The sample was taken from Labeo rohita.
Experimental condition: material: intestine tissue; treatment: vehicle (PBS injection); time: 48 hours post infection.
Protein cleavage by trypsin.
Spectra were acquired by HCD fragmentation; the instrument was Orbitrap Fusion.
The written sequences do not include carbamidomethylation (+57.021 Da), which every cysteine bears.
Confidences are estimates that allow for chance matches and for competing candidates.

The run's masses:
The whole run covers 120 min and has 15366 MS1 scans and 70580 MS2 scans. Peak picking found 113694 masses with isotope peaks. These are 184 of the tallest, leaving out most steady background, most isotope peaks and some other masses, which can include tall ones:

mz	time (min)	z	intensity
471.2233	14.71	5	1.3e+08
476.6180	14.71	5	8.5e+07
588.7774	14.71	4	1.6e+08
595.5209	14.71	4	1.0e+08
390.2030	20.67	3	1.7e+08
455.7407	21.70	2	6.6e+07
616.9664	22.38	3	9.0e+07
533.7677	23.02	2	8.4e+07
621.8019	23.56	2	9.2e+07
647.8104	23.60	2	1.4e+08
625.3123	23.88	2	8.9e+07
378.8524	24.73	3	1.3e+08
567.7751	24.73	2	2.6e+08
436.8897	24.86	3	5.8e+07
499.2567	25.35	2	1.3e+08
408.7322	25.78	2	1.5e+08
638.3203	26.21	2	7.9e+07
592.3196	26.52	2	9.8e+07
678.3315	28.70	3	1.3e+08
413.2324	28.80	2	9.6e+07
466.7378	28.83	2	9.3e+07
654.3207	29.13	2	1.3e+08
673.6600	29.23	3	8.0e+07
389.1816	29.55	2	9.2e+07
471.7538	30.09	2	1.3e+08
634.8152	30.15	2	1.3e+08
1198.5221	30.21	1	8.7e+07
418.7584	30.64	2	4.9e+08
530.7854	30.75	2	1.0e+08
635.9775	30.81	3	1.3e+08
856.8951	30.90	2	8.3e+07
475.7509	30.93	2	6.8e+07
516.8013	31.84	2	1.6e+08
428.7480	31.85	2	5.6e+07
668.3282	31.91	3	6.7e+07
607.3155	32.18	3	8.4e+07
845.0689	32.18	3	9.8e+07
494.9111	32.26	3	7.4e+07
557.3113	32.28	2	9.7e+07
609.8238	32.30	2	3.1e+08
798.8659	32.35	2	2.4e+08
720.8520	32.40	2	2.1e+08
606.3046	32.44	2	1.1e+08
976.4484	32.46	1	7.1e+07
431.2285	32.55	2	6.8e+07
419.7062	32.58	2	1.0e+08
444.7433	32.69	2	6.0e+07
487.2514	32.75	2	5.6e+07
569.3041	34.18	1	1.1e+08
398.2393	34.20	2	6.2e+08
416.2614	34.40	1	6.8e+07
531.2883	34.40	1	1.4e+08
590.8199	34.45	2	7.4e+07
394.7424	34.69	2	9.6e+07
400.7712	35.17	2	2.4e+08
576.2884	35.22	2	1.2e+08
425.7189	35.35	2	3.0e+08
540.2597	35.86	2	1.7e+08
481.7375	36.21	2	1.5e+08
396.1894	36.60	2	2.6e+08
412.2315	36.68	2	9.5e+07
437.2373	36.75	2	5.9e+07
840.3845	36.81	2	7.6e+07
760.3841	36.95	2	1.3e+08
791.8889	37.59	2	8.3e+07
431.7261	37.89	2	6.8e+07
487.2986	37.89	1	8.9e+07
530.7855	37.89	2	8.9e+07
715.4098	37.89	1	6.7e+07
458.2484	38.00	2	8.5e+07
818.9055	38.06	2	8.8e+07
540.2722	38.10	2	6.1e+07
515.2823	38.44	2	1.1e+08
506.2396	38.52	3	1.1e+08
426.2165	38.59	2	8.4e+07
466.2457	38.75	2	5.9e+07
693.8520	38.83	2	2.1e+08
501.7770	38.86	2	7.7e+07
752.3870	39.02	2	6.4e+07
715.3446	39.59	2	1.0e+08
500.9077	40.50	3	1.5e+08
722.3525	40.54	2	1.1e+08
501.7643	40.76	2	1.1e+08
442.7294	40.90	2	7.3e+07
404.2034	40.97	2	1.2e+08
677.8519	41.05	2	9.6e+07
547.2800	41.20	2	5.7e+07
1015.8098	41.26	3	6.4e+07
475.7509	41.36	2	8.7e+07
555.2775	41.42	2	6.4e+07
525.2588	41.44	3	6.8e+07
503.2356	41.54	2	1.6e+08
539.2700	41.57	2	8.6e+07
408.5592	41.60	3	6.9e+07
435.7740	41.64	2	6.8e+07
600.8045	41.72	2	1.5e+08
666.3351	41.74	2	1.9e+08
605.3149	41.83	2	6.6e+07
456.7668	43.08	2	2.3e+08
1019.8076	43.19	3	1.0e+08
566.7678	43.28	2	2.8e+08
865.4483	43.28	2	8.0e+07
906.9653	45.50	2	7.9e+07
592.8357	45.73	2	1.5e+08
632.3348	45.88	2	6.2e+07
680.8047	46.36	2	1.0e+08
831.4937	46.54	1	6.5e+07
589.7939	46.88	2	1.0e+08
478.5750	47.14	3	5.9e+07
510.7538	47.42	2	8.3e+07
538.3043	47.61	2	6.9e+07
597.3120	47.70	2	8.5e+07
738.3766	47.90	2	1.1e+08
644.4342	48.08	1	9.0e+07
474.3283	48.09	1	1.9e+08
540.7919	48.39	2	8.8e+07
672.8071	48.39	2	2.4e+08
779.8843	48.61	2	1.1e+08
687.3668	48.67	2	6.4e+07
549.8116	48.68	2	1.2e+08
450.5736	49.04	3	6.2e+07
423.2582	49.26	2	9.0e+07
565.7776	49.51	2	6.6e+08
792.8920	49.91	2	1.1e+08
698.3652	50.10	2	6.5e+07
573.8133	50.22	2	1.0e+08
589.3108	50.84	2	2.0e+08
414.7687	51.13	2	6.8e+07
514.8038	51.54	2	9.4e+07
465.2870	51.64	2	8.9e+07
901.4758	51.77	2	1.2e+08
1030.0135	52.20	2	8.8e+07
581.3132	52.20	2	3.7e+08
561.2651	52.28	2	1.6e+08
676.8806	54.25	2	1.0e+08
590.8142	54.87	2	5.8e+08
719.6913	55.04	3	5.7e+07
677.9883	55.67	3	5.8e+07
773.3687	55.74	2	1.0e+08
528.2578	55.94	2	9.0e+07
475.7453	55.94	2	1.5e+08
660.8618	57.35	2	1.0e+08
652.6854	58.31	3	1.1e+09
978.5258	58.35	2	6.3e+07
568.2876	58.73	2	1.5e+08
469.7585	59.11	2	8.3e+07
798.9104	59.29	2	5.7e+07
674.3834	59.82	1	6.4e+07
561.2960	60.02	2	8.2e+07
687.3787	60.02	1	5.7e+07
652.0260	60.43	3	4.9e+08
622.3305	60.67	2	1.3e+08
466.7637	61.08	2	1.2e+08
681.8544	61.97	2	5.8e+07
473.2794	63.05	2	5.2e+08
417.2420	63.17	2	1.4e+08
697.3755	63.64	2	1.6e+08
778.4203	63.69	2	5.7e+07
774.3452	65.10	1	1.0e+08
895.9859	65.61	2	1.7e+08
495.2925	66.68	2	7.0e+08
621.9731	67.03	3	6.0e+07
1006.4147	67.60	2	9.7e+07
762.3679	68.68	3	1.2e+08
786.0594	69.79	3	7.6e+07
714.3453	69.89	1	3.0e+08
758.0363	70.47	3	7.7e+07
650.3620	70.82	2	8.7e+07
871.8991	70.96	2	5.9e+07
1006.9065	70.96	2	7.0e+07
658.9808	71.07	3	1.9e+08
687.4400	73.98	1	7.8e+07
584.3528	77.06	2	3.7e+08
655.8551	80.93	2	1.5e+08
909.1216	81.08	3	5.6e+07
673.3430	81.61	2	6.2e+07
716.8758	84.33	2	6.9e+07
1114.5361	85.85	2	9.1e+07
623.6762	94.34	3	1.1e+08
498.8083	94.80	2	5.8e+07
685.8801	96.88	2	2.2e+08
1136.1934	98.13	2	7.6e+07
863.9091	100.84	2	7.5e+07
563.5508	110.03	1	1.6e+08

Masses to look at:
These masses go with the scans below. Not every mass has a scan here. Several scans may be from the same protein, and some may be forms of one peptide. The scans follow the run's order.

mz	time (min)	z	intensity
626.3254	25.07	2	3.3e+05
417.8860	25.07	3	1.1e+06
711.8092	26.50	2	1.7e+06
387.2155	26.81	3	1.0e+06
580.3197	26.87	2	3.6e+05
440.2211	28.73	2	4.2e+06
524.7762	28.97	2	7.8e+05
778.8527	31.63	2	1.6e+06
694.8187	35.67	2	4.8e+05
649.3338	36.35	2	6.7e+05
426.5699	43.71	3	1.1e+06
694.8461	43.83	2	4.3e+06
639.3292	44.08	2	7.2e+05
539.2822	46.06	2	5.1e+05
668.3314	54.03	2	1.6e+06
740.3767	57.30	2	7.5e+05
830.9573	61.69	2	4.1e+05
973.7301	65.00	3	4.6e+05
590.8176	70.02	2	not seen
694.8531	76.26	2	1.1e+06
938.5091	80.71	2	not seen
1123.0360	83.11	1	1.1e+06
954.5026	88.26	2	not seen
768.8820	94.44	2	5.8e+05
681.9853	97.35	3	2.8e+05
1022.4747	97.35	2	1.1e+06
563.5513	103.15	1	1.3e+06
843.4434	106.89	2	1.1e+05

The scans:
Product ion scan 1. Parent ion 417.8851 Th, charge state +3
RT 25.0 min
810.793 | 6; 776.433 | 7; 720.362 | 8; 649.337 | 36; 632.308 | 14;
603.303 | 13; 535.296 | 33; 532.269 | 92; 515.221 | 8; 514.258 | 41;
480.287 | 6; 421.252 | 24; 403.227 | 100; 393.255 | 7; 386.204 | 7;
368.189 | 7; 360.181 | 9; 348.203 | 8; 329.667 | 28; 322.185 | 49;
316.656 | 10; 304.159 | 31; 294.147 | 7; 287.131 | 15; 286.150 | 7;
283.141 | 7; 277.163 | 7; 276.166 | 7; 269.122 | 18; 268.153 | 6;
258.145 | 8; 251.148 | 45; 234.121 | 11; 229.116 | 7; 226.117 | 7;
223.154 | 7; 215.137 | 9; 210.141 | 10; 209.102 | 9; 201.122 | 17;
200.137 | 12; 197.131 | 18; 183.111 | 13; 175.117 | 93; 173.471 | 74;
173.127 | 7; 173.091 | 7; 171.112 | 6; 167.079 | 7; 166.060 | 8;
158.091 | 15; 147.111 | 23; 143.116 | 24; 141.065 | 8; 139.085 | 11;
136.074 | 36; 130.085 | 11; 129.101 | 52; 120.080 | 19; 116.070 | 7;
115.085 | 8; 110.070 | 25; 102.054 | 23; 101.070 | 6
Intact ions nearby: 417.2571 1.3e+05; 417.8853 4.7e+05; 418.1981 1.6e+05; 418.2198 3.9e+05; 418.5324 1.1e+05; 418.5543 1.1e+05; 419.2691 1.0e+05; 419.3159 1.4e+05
Annotated peaks:
y1 +R: 175.117
y2 +E: 304.159
y3 +V: 403.227
y4 +E: 532.269
y5 +A: 603.303
b2 +LH: 251.148
b3 +A: 322.185
b4 +V: 421.252
b5 +N: 535.296
b5^2: 268.153
b6 +N: 649.337
y1-NH3: 158.091
y2-H2O: 286.150
y2-NH3: 287.131
y3-NH3: 386.204
y4-H2O: 514.258
b6-NH3: 632.308
b6-NH3^2: 316.656
a2: 223.154
a4: 393.255
int AV-CO: 143.116
int AV: 171.112
int EV-CO: 201.122
int HA: 209.102
int EV: 229.116
imm E: 102.054
imm H: 110.070
Peptide: LHAVNNAEVER (prob. 99%)

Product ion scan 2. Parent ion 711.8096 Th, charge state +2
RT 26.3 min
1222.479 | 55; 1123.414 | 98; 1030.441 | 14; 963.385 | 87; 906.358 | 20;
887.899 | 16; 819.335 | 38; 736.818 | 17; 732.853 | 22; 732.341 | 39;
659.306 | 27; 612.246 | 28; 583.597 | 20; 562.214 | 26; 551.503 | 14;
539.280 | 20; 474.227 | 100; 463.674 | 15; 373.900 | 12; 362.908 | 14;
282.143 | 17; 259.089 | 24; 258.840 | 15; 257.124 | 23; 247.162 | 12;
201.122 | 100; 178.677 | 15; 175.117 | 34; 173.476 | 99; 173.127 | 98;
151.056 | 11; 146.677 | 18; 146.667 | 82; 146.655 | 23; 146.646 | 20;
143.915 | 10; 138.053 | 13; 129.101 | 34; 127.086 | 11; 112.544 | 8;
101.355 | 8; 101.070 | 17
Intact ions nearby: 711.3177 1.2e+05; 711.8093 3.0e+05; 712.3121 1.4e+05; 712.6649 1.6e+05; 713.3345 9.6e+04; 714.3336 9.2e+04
Annotated peaks:
y1 +R: 175.117
y4 +PSD: 474.227
y6 +GQ: 659.306
y7 +C: 819.335
y8 +S: 906.358
y9 +G: 963.385
y10 +C: 1123.414
y10^2: 562.214
y11 +V: 1222.479
b2 +TV: 201.122
a2: 173.127
imm Q: 101.070
Peptide: TVVCGSCGQPSDR (prob. 99%)

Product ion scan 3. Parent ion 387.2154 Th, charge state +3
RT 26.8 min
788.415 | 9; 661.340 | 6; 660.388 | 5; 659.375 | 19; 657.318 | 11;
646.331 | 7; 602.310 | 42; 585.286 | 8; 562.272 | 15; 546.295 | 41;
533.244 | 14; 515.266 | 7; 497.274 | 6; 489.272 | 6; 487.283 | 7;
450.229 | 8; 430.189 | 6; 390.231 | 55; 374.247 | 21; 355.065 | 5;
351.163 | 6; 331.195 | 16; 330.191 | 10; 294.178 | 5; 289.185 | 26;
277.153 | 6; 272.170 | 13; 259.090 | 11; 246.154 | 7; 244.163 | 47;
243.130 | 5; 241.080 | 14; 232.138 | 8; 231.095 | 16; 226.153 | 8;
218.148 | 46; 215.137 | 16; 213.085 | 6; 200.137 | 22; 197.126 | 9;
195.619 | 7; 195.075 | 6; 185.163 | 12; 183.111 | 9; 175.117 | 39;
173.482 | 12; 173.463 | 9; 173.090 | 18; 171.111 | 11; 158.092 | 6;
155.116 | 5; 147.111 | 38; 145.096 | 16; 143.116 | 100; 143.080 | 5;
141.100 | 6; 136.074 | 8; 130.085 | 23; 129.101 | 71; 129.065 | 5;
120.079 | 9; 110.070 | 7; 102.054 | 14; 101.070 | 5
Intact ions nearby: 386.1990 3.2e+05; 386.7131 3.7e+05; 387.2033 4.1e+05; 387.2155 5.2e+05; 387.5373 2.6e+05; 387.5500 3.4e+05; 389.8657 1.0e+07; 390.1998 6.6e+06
Annotated peaks:
y1 +K: 147.111
y2 +A: 218.148
y3 +A: 289.185
y3^2: 145.096
y4 +T: 390.231
y4^2: 195.619
b6: 657.318
y1-H2O: 129.101
y1-NH3: 130.085
a2: 200.137
int KEDG: 430.189
imm E: 102.054
Peptide: NLKEDGITAAK (prob. 99%)

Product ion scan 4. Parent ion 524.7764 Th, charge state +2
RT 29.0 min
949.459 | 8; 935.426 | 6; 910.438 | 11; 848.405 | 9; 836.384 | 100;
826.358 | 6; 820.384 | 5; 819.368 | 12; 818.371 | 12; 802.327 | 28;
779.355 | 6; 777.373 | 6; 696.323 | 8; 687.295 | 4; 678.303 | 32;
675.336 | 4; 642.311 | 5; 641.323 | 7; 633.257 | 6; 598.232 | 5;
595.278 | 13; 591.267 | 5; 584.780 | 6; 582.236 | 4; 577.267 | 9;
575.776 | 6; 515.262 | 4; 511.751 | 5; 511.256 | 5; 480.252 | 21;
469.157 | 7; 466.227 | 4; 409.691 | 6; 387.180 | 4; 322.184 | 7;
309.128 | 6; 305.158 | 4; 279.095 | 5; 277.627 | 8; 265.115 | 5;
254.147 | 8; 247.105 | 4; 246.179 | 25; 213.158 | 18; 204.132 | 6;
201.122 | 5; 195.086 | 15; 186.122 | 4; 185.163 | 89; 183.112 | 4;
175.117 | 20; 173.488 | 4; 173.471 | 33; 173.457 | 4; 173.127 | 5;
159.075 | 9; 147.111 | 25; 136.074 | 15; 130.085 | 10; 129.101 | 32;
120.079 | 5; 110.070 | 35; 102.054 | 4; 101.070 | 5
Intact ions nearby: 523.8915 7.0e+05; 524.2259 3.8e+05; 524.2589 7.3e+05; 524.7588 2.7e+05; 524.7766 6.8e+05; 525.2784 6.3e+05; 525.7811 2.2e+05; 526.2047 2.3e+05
Annotated peaks:
y1 +K: 147.111
y2 +G: 204.132
y5 +CNV: 577.267
y8 +GTT: 836.384
y9 +I: 949.459
b2 +VI: 213.158
y1-H2O: 129.101
y1-NH3: 130.085
y2-H2O: 186.122
y8-H2O: 818.371
y8-H2O^2: 409.691
a2: 185.163
y8-H2O iso1: 819.368
Peptide: VIGTTCNVGK (prob. 99%)

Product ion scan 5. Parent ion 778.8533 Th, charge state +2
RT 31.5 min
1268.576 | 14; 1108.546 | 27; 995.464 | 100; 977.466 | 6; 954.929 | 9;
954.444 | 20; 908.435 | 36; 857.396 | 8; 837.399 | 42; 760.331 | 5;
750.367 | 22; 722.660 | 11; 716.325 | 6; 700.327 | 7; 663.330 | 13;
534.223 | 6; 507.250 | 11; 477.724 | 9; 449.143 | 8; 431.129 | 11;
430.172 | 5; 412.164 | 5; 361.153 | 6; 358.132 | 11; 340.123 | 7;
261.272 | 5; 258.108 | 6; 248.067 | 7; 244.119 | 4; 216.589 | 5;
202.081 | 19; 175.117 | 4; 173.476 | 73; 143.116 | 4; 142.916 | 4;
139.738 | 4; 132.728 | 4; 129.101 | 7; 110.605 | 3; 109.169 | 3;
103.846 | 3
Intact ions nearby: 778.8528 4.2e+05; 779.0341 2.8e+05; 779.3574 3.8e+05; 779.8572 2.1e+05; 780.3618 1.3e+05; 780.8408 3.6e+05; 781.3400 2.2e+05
Annotated peaks:
y1 +R: 175.117
y5: 507.250
y7 +GV: 663.330
y8 +S: 750.367
y9 +S: 837.399
y10 +A: 908.435
y11 +S: 995.464
y12 +I: 1108.546
y13 +C: 1268.576
b2 +NS: 202.081
b4 +SC: 449.143
y11-H2O: 977.466
b4-H2O: 431.129
int SC: 248.067
int SCI: 361.153
Peptide: NSSCISASSGVSSASR (prob. 99%)

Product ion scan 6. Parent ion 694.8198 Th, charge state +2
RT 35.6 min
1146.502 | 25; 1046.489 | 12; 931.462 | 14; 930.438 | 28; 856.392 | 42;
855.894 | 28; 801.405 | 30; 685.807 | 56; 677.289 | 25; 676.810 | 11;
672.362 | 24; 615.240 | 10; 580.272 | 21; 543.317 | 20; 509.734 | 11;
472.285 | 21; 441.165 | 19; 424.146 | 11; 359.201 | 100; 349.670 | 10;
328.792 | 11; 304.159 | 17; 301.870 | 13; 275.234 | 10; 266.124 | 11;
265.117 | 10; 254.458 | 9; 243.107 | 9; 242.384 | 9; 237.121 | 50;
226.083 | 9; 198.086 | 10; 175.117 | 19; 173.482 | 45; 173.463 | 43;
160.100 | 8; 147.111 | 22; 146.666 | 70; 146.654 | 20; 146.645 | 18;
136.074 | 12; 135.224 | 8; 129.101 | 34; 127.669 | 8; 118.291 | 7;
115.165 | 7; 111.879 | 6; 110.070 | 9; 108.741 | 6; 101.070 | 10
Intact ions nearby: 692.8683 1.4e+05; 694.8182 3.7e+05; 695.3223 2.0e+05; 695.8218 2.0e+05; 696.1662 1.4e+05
Annotated peaks:
y1 +R: 175.117
y3 +PS: 359.201
y4 +I: 472.285
y5 +A: 543.317
y6 +E: 672.362
y7 +E: 801.405
y8 +E: 930.438
y10 +TD: 1146.502
b2 +QN: 243.107
b2-NH3: 226.083
b4-H2O: 441.165
a1: 101.070
parent-H2O^2: 685.807
Peptide: QNTDEEEAIPSR (prob. 99%)

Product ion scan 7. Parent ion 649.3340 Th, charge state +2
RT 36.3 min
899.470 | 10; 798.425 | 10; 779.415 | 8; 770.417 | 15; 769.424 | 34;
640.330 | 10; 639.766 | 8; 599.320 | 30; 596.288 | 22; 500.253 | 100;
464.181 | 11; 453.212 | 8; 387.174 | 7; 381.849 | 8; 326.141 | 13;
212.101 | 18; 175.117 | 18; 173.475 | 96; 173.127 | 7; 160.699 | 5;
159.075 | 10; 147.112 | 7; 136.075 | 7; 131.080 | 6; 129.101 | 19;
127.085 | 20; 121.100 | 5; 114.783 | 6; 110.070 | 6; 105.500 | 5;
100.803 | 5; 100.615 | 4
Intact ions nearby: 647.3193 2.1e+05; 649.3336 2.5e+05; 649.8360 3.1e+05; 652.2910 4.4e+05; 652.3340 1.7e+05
Annotated peaks:
y1 +R: 175.117
y6: 500.253
y7 +V: 599.320
y9 +GL: 769.424
b2 +SA: 159.075
b3-H2O: 212.101
b5-H2O: 326.141
a2: 131.080
Peptide: SAAGGGQGLVPGGGGR (prob. 90%)

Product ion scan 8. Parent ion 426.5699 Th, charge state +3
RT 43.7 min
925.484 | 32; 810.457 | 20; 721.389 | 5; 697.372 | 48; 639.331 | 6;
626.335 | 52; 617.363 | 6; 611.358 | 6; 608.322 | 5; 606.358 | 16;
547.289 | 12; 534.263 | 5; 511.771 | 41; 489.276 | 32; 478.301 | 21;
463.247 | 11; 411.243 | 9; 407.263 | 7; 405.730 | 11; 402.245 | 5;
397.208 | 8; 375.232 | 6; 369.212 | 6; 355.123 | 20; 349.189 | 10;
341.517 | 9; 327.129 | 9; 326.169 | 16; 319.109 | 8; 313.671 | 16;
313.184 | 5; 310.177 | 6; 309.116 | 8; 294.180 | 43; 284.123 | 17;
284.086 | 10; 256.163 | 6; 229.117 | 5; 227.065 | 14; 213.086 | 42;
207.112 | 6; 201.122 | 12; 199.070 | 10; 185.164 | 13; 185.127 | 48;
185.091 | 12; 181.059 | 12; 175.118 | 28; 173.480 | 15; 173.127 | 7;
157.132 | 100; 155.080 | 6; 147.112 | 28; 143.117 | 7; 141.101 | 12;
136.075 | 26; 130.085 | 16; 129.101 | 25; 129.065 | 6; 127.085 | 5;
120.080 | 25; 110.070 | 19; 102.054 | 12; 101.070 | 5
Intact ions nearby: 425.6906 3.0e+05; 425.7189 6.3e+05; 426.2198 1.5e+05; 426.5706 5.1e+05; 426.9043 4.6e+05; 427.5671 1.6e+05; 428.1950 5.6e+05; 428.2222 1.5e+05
Annotated peaks:
y1 +R: 175.118
y3 +NI: 402.245
y4 +S: 489.276
y5 +H: 626.335
y5^2: 313.671
y6 +A: 697.372
y6^2: 349.189
y7 +L: 810.457
y7^2: 405.730
y8 +D: 925.484
y8^2: 463.247
y9^2 +P: 511.771
y9^3: 341.517
y10^2 +A: 547.289
b2 +AL: 185.127
b3 +A: 256.163
y5-H2O: 608.322
a2: 157.132
int PD-CO: 185.091
int DL-CO: 201.122
int PD: 213.086
int DL: 229.117
int APD: 284.123
int PDL: 326.169
int LAPD: 397.208
int PDLAH: 534.263
imm H: 110.070
Peptide: ALAPDLAHSNIR (prob. 99%)
Looks chimeric with: EDGAAIFK, charge 2, m/z 425.72; its peaks: y1 147.112, y2 294.180, y3 407.263, y4 478.301, y6 606.358, y7 721.389

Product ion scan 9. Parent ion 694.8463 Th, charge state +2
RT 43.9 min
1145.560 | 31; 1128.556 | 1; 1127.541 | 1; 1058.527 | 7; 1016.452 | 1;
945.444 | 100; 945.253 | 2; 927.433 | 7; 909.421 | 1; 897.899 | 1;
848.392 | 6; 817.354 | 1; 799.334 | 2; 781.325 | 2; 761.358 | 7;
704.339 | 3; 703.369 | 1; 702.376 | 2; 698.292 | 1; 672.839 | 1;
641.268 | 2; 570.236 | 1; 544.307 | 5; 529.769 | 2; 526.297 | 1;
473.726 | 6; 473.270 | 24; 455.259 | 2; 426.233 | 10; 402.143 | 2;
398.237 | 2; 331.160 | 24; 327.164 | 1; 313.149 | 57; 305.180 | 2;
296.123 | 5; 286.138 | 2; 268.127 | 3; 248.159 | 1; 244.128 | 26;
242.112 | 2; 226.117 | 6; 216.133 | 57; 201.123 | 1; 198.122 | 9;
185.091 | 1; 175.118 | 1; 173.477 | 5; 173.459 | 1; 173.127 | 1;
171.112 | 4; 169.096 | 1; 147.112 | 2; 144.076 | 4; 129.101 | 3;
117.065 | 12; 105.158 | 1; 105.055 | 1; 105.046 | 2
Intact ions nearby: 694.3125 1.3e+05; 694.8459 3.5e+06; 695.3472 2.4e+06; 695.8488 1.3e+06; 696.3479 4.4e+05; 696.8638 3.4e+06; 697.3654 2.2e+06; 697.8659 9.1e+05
Annotated peaks: none
Peptide: no reliable match

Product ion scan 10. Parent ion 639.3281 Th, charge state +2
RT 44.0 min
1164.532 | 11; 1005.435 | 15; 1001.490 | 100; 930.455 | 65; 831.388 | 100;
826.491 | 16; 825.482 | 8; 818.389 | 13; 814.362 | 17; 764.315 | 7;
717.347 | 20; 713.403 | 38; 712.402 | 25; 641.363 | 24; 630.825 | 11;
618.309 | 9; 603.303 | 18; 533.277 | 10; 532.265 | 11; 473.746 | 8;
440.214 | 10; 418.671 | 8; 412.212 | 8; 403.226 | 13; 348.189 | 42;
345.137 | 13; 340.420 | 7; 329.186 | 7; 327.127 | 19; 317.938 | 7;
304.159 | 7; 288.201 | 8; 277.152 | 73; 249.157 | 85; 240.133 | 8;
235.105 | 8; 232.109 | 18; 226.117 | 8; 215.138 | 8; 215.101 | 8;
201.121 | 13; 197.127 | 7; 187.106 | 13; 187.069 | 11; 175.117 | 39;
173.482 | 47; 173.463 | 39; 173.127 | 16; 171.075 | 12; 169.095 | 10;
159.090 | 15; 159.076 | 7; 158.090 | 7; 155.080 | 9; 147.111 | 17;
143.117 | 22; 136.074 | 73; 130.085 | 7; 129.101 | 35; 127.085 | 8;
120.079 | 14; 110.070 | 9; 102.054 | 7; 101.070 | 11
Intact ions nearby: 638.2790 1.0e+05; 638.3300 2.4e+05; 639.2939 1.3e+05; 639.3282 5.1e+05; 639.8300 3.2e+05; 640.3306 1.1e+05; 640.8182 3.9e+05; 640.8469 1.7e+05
Annotated peaks:
y1 +R: 175.117
y2 +E: 304.159
y3 +V: 403.226
y4 +E: 532.265
y5 +A: 603.303
y6 +N: 717.347
y7 +N: 831.388
y8 +V: 930.455
y9 +A: 1001.490
b2 +LY: 277.152
b3 +A: 348.189
y1-NH3: 158.090
y7-NH3: 814.362
a2: 249.157
int YA: 235.105
imm E: 102.054
imm Y: 136.074
Peptide: LYAVNNAEVER (prob. 99%)

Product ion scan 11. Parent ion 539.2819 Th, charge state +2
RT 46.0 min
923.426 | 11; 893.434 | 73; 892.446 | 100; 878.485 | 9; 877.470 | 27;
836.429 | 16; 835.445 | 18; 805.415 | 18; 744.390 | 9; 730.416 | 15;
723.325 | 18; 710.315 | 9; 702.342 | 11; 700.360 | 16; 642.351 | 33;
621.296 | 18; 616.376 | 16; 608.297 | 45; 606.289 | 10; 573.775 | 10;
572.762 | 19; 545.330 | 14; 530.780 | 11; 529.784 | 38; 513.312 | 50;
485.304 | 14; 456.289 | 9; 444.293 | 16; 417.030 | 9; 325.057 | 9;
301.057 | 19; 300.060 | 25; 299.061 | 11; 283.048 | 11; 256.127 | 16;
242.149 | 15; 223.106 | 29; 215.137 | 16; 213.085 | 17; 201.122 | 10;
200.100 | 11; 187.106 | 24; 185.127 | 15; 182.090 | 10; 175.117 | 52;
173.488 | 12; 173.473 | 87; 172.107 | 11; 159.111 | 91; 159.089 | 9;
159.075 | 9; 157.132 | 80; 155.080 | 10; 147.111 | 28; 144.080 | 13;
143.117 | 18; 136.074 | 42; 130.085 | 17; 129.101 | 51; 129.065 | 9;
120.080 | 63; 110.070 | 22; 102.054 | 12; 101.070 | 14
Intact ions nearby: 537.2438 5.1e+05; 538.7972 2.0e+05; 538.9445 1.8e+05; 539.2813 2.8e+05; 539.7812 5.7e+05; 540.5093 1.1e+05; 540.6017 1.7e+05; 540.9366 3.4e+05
Annotated peaks:
y1 +K: 147.111
y5: 608.297
y6 +D: 723.325
y8 +GI: 893.434
b2 +AI: 185.127
b3 +G: 242.149
y1-H2O: 129.101
y1-NH3: 130.085
a2: 157.132
imm Y: 136.074
Peptide: AIGIDPNYSK (prob. 99%)

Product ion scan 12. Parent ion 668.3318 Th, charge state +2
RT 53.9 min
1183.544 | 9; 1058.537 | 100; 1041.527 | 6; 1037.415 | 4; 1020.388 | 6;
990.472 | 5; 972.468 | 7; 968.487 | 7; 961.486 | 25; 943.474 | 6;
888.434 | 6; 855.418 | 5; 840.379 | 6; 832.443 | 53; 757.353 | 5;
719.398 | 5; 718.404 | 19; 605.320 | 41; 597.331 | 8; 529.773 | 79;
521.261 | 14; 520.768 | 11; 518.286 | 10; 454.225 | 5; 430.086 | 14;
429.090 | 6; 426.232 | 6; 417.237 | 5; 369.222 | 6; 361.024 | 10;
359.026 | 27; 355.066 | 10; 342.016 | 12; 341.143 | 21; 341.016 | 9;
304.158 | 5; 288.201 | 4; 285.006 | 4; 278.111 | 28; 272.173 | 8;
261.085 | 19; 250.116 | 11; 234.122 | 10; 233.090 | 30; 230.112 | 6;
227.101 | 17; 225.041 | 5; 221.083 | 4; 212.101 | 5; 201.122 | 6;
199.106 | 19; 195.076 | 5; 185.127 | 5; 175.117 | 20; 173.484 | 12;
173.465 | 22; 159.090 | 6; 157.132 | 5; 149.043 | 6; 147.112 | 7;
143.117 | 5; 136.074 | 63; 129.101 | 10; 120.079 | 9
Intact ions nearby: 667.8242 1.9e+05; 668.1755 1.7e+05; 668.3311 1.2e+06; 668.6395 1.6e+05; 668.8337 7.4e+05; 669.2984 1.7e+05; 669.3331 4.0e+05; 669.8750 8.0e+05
Annotated peaks:
y1 +R: 175.117
y2 +E: 304.158
y3 +L: 417.237
y4 +T: 518.286
y5 +S: 605.320
y6 +L: 718.404
y7 +N: 832.443
y8 +E: 961.486
y9 +P: 1058.537
y9^2: 529.773
b2 +YN: 278.111
y8-H2O: 943.474
y9-H2O^2: 520.768
y9-NH3^2: 521.261
b2-NH3: 261.085
a2: 250.116
int PE-CO: 199.106
int LS: 201.122
int NP: 212.101
int PE: 227.101
int NPE: 341.143
int PENL: 454.225
imm Y: 136.074
Peptide: YNPENLSTLER (prob. 99%)

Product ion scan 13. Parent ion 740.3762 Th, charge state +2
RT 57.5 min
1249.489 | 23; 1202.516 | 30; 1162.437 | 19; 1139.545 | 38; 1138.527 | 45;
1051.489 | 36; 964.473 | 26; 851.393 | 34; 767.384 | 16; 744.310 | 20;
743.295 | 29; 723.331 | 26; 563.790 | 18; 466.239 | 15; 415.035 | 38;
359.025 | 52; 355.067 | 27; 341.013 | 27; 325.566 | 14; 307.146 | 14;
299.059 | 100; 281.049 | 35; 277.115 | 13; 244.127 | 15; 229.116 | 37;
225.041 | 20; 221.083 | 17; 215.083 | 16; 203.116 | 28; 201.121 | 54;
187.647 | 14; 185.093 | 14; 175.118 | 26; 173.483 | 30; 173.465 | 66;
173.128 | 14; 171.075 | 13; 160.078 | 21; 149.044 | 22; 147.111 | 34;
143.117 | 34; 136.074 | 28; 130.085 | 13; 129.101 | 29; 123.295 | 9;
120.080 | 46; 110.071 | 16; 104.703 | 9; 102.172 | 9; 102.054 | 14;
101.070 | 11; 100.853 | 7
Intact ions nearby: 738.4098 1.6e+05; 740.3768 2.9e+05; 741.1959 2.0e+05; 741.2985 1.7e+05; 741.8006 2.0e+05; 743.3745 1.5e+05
Annotated peaks:
y1 +R: 175.118
y3 +YQ: 466.239
y5 +QE: 723.331
y6 +Q: 851.393
y7 +L: 964.473
y8 +S: 1051.489
y9 +S: 1138.527
b2 +EV: 229.116
a1: 102.054
a2: 201.121
imm Q: 101.070
imm Y: 136.074
Peptide: EVLSSLQQEYQR (prob. 99%)

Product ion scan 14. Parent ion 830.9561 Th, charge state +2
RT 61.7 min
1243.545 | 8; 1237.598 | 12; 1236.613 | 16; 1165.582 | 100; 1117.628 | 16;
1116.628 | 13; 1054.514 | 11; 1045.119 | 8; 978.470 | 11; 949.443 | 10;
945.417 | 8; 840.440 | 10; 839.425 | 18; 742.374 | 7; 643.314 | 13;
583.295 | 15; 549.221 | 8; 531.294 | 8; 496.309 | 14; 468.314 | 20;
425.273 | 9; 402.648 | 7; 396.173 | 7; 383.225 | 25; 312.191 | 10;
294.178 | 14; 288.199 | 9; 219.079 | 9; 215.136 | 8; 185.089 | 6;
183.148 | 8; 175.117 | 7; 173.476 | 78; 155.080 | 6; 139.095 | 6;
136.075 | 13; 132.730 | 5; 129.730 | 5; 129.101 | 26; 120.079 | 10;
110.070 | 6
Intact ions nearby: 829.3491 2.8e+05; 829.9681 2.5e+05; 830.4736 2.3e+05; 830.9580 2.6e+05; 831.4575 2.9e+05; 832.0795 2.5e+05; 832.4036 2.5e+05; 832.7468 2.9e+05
Annotated peaks:
y1 +R: 175.117
y6: 643.314
y7 +V: 742.374
y8 +P: 839.425
y12: 1165.582
y12^2: 583.295
y13 +A: 1236.613
b3 +LPT: 312.191
b4 +L: 425.273
b5 +A: 496.309
b3-H2O: 294.178
a2: 183.148
a5: 468.314
int PTLA: 383.225
Peptide: LPTLAPAGTPVPGGEQR (prob. 90%)

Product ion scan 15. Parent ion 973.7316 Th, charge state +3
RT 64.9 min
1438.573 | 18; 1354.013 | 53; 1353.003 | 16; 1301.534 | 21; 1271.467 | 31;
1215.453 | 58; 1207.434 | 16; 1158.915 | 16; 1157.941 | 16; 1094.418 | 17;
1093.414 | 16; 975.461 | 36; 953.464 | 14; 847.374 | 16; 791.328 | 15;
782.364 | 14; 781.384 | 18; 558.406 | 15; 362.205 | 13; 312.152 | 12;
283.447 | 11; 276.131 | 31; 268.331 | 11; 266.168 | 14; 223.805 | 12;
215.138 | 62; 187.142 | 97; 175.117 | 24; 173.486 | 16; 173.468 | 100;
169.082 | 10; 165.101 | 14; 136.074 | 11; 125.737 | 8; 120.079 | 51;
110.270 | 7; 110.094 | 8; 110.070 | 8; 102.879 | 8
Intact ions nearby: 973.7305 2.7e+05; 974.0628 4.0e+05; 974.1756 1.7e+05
Annotated peaks:
y1 +R: 175.117
y6: 781.384
y11: 1301.534
y12 +H: 1438.573
y19^2: 1093.414
y20^2 +E: 1157.941
y21^2 +D: 1215.453
y23^2 +FQ: 1353.003
b2 +TL: 215.138
b3 +F: 362.205
a2: 187.142
int FQ: 276.131
imm H: 110.070
imm F: 120.079
imm Y: 136.074
Peptide: TLFQDEDDDEMAAHSTCGDSEYNLR (prob. 90%)

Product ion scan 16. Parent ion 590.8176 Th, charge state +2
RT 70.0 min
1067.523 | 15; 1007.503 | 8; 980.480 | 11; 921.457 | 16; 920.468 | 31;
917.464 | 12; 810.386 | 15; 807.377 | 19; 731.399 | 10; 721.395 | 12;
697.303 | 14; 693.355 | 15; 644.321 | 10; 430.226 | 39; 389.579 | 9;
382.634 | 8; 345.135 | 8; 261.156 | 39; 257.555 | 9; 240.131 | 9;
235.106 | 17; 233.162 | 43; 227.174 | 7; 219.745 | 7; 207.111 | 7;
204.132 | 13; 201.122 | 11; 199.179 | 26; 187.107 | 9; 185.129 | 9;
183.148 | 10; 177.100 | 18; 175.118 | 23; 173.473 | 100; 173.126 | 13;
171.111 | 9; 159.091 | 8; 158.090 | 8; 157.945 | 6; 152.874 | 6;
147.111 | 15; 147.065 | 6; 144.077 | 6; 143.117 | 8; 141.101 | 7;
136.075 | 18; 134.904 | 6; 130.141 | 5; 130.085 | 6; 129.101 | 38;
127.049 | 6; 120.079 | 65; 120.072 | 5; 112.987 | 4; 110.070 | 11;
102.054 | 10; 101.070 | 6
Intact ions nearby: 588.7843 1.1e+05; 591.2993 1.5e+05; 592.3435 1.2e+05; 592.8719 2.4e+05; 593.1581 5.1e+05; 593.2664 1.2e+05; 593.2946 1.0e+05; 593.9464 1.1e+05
Annotated peaks:
y1 +K: 147.111
y2 +G: 204.132
y4 +PE: 430.226
y6 +DV: 644.321
y7 +Y: 807.377
y8 +L: 920.468
y9 +F: 1067.523
b2 +LF: 261.156
y1-H2O: 129.101
y1-NH3: 130.085
y2-NH3: 187.107
a2: 233.162
imm E: 102.054
imm F: 120.079
imm Y: 136.075
Peptide: LFLYDVPEGK (prob. 99%)

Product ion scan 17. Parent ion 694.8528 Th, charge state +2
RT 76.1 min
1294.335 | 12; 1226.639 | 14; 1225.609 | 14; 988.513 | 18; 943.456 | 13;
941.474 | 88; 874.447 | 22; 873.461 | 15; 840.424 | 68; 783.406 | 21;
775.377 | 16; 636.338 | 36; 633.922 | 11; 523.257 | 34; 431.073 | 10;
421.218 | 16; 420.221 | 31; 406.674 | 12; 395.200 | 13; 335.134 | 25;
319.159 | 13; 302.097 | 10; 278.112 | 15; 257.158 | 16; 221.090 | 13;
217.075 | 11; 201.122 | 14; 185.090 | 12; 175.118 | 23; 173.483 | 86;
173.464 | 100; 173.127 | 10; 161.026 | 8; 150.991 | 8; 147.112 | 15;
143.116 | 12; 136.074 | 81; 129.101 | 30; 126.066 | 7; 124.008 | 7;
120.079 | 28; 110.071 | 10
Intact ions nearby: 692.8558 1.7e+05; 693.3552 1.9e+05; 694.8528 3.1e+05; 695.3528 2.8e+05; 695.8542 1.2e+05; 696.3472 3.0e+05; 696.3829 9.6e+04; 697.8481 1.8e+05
Annotated peaks:
y1 +R: 175.118
y3 +GY: 395.200
y5 +GA: 523.257
y6 +L: 636.338
y7 +F: 783.406
y8 +G: 840.424
y9 +T: 941.474
y13: 1225.609
b2 +YG: 221.090
b3 +G: 278.112
b4 +G: 335.134
imm F: 120.079
imm Y: 136.074
Peptide: YGGGLTGFLGAGYR (prob. 99%)

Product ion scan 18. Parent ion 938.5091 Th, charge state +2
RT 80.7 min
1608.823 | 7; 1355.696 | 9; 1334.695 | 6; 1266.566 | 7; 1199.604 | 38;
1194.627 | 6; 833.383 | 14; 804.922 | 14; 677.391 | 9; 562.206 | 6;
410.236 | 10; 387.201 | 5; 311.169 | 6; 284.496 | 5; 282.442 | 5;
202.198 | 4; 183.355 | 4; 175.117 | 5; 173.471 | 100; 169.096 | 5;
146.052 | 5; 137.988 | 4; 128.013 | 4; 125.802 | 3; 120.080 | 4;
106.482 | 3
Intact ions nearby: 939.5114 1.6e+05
Annotated peaks:
y1 +R: 175.117
y8: 833.383
y12: 1199.604
y14 +GV: 1355.696
y17 +PGV: 1608.823
y17^2: 804.922
b2 +AP: 169.096
b8: 677.391
int PGVG: 311.169
int PGVGV: 410.236
imm F: 120.080
Peptide: APVPGVGVPGLVPGQGFN(deam)GR (prob. 80%) or APVPGVGVPGLVPGQ(deam)GFNGR (prob. 10%)

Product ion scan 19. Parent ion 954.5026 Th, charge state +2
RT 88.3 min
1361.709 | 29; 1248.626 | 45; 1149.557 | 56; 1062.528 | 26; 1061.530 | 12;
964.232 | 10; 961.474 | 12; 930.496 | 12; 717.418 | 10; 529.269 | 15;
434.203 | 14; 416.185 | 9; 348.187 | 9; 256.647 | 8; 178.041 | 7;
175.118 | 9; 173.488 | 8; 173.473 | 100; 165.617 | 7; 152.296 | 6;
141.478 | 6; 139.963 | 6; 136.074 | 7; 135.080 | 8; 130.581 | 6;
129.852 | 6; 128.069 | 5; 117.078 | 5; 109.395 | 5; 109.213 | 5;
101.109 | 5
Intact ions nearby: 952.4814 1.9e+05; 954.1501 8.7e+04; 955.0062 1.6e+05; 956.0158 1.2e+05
Annotated peaks:
y1 +R: 175.118
y6: 717.418
y8 +ED: 961.474
y9 +T: 1062.528
y10 +S: 1149.557
y11 +V: 1248.626
y12 +L: 1361.709
b4: 434.203
b4-H2O: 416.185
b5-H2O: 529.269
Peptide: GFQTLLVSTEDNITTIR (prob. 90%)

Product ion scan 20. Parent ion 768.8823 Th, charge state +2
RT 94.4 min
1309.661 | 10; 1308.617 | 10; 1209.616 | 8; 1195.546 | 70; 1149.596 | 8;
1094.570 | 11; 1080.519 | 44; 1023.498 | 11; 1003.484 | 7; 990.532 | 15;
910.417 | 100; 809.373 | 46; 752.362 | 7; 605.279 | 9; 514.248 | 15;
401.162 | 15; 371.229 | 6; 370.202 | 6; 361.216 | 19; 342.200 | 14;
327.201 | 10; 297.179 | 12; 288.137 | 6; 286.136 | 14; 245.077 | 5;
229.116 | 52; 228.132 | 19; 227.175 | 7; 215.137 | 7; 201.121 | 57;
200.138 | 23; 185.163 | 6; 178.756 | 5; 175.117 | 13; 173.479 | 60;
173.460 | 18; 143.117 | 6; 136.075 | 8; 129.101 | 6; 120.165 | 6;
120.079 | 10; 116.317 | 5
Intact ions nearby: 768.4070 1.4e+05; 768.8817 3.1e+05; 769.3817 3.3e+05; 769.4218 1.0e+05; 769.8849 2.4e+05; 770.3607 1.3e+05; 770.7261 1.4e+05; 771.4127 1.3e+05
Annotated peaks:
y1 +R: 175.117
y3 +SV: 361.216
y5 +ED: 605.279
y6 +F: 752.362
y7 +G: 809.373
y8 +T: 910.417
y9 +I: 1023.498
y10 +G: 1080.519
y11 +D: 1195.546
y12 +I: 1308.617
b2 +DL: 229.116
b3 +I: 342.200
b5 +DG: 514.248
a2: 201.121
int IT: 215.137
int LI: 227.175
int IDG: 286.136
imm F: 120.079
Peptide: DLIDGITGFEDSVR (prob. 99%)

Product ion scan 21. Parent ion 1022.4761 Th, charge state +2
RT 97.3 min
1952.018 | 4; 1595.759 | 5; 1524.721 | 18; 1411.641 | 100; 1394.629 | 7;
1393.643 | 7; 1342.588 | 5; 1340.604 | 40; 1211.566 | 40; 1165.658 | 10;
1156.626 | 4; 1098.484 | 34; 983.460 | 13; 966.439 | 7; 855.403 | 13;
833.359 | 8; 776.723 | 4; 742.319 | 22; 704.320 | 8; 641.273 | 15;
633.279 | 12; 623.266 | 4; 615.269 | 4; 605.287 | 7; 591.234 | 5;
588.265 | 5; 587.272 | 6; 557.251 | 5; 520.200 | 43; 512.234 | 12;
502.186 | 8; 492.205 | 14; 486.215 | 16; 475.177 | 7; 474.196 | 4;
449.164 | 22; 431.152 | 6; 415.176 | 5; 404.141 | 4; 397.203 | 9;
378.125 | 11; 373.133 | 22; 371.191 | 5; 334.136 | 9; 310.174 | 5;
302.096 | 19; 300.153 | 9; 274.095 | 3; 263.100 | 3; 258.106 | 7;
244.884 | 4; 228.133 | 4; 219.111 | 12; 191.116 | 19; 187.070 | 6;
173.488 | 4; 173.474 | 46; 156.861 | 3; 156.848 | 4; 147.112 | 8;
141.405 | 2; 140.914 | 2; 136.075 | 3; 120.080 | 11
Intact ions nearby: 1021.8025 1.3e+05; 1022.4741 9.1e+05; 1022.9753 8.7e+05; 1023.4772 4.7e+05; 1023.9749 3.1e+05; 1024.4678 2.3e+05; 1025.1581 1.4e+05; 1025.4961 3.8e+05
Annotated peaks:
y1 +K: 147.112
y2 +Y: 310.174
y3 +S: 397.203
y4 +D: 512.234
y5 +E: 641.273
y6 +T: 742.319
y7 +L: 855.403
y8 +Q: 983.460
y9 +D: 1098.484
y10 +L: 1211.566
y11 +E: 1340.604
y12 +A: 1411.641
y13 +I: 1524.721
y14 +A: 1595.759
b2 +AF: 219.111
b3 +D: 334.136
b4 +D: 449.164
b5 +A: 520.200
b6 +I: 633.279
b7 +A: 704.320
b8 +E: 833.359
y5-H2O: 623.266
y8-NH3: 966.439
y12-H2O: 1393.643
y12-NH3: 1394.629
b4-H2O: 431.152
b5-H2O: 502.186
b6-H2O: 615.269
a2: 191.116
a5: 492.205
a6: 605.287
int DA: 187.070
int FD: 263.100
int DAI: 300.153
int DDA: 302.096
int DAIA: 371.191
int FDD: 378.125
int DDAI: 415.176
int ELDQ: 486.215
imm F: 120.080
imm Y: 136.075
Peptide: AFDDAIAELDQLTEDSYK (prob. 99%)

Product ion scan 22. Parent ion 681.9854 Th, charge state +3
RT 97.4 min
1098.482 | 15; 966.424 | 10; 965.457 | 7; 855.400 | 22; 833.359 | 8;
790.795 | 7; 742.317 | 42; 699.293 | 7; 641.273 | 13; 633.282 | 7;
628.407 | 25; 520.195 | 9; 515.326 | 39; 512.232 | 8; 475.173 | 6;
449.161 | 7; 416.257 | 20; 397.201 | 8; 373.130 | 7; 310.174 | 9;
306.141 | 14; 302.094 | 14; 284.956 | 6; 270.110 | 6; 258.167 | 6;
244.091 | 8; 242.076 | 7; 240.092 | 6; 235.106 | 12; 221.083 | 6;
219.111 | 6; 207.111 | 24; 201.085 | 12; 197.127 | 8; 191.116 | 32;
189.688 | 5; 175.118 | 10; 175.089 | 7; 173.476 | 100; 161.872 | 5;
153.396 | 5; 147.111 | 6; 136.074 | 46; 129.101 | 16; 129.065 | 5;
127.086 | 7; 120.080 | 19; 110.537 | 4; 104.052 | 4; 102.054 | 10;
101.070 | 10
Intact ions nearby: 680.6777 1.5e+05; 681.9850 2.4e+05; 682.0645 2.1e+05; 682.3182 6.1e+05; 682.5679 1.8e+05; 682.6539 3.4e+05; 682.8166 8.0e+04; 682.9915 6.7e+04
The same neutral mass as scan 21, in a different charge state and at about the same time. Recurring here: that scan's y1, y2, y3, y4, y5, y6, y7 and y9.
Annotated peaks:
y1 +K: 147.111
y2 +Y: 310.174
y3 +S: 397.201
y4 +D: 512.232
y5 +E: 641.273
y6 +T: 742.317
y7 +L: 855.400
y9 +DQ: 1098.482
b2 +AF: 219.111
b4 +DD: 449.161
b5 +A: 520.195
b6 +I: 633.282
b8 +AE: 833.359
y1-H2O: 129.101
y8-H2O: 965.457
y8-NH3: 966.424
a2: 191.116
a3: 306.141
int AE: 201.085
int DQ: 244.091
int DDA: 302.094
imm Q: 101.070
imm E: 102.054
imm F: 120.080
imm Y: 136.074
Peptide: AFDDAIAELDQLTEDSYK (prob. 99%)

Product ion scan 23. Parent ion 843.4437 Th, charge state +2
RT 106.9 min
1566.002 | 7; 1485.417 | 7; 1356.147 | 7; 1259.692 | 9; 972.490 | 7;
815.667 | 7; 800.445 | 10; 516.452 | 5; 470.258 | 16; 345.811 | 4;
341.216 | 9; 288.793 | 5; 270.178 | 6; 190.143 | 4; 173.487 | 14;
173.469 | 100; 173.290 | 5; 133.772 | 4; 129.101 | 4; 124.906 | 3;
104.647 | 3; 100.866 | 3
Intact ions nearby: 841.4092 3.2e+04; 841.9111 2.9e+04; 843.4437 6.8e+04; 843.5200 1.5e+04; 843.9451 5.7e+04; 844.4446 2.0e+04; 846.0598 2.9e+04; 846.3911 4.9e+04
Annotated peaks:
y7: 800.445
y9 +GD: 972.490
b2 +(carb)-LL: 270.178
b3 +A: 341.216
b4 +E: 470.258
a1: 129.101
Peptide: (carb)-LLAEMLGDPLDTQVK (prob. 40%) or other (prob. 60%)

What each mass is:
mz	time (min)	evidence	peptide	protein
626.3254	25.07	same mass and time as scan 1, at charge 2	LHAVNNAEVER	a variant or close relative of Enoyl-CoA delta isomerase 2 (A0ABQ8LF00)
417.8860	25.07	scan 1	LHAVNNAEVER	a variant or close relative of Enoyl-CoA delta isomerase 2 (A0ABQ8LF00)
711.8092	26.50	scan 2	TVVCGSCGQPSDR	Lamin-A (A0ABQ8LZW0)
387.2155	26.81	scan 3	NLKEDGITAAK	Guanine nucleotide-binding G(O) subunit alpha-like protein (A0A498MFQ9)
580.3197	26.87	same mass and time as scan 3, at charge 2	NLKEDGITAAK	Guanine nucleotide-binding G(O) subunit alpha-like protein (A0A498MFQ9)
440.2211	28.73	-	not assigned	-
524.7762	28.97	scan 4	VIGTTCNVGK	Dehydrogenase reductase SDR family member 4-like protein (A0ABQ8MIU2)
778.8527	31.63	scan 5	NSSCISASSGVSSASR	Lamin-A (A0ABQ8LZW0)
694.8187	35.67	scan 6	QNTDEEEAIPSR	Tyrosine--tRNA ligase (A0A498N049)
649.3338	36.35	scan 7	SAAGGGQGLVPGGGGR	Elastin (A0A498LT79)
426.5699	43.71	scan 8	ALAPDLAHSNIR	Dehydrogenase reductase SDR family member 4-like protein (A0ABQ8MIU2)
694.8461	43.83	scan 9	not assigned	-
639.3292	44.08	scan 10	LYAVNNAEVER	Enoyl-CoA delta isomerase 2 (A0ABQ8LF00)
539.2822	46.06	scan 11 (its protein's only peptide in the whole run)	AIGIDPNYSK	Small glutamine-rich tetratricopeptide repeat-containing protein alpha (A0ABQ8M950) (rests on one peptide)
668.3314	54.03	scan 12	YNPENLSTLER	EIF3K
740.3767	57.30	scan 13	EVLSSLQQEYQR	Prefoldin subunit 6 (A0ABQ8M1L7)
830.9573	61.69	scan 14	LPTLAPAGTPVPGGEQR	Elastin (A0A498LT79)
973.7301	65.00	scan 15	TLFQDEDDDEMAAHSTCGDSEYNLR	Lamin-A (A0ABQ8LZW0)
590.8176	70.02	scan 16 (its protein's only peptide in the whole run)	LFLYDVPEGK	non-specific serine/threonine protein kinase (A0A498MFD7) (rests on one peptide)
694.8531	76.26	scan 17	YGGGLTGFLGAGYR	Elastin (A0A498LT79)
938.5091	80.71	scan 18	APVPGVGVPGLVPGQGFN(deam)GR (site uncertain)	Elastin (A0A498LT79)
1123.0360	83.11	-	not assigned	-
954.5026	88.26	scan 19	GFQTLLVSTEDNITTIR	Enoyl-CoA delta isomerase 2 (A0ABQ8LF00)
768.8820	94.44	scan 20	DLIDGITGFEDSVR	EIF3K
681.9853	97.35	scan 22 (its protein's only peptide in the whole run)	AFDDAIAELDQLTEDSYK	14-3-3-like protein 1 (A0ABQ8MQU5) (rests on one peptide)
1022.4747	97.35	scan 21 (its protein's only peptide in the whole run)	AFDDAIAELDQLTEDSYK	14-3-3-like protein 1 (A0ABQ8MQU5) (rests on one peptide)
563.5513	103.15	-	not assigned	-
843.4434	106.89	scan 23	(carb)-LLAEMLGDPLDTQVK (only a guess)	EIF3K, if the peptide is right

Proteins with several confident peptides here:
- Scans 1, 10 and 19: 3 peptides of Enoyl-CoA delta isomerase 2 (H4Q32_020526, A0ABQ8LF00) or of its close relatives.
- Scans 2, 5 and 15: 3 peptides of Lamin-A (H4Q32_017489, A0ABQ8LZW0). These scans cover residues 430-454 and 457-485 of its 494 residues.
- Scans 4 and 8: 2 peptides of Dehydrogenase reductase SDR family member 4-like protein (H4Q32_001745, A0ABQ8MIU2). These scans cover residues 81-90 and 193-204 of its 276 residues.
- Scans 7, 14, 17 and 18: 4 peptides of Elastin (ROHU_010773, A0A498LT79). These scans cover residues 281-300, 316-331, 666-682 and 774-787 of its 802 residues.
- Scans 12 and 20: 2 peptides of Eukaryotic translation initiation factor 3 subunit K (EIF3K, A0A498L961). These scans cover residues 22-32 and 127-140 of its 219 residues. Scan 23 may belong here too.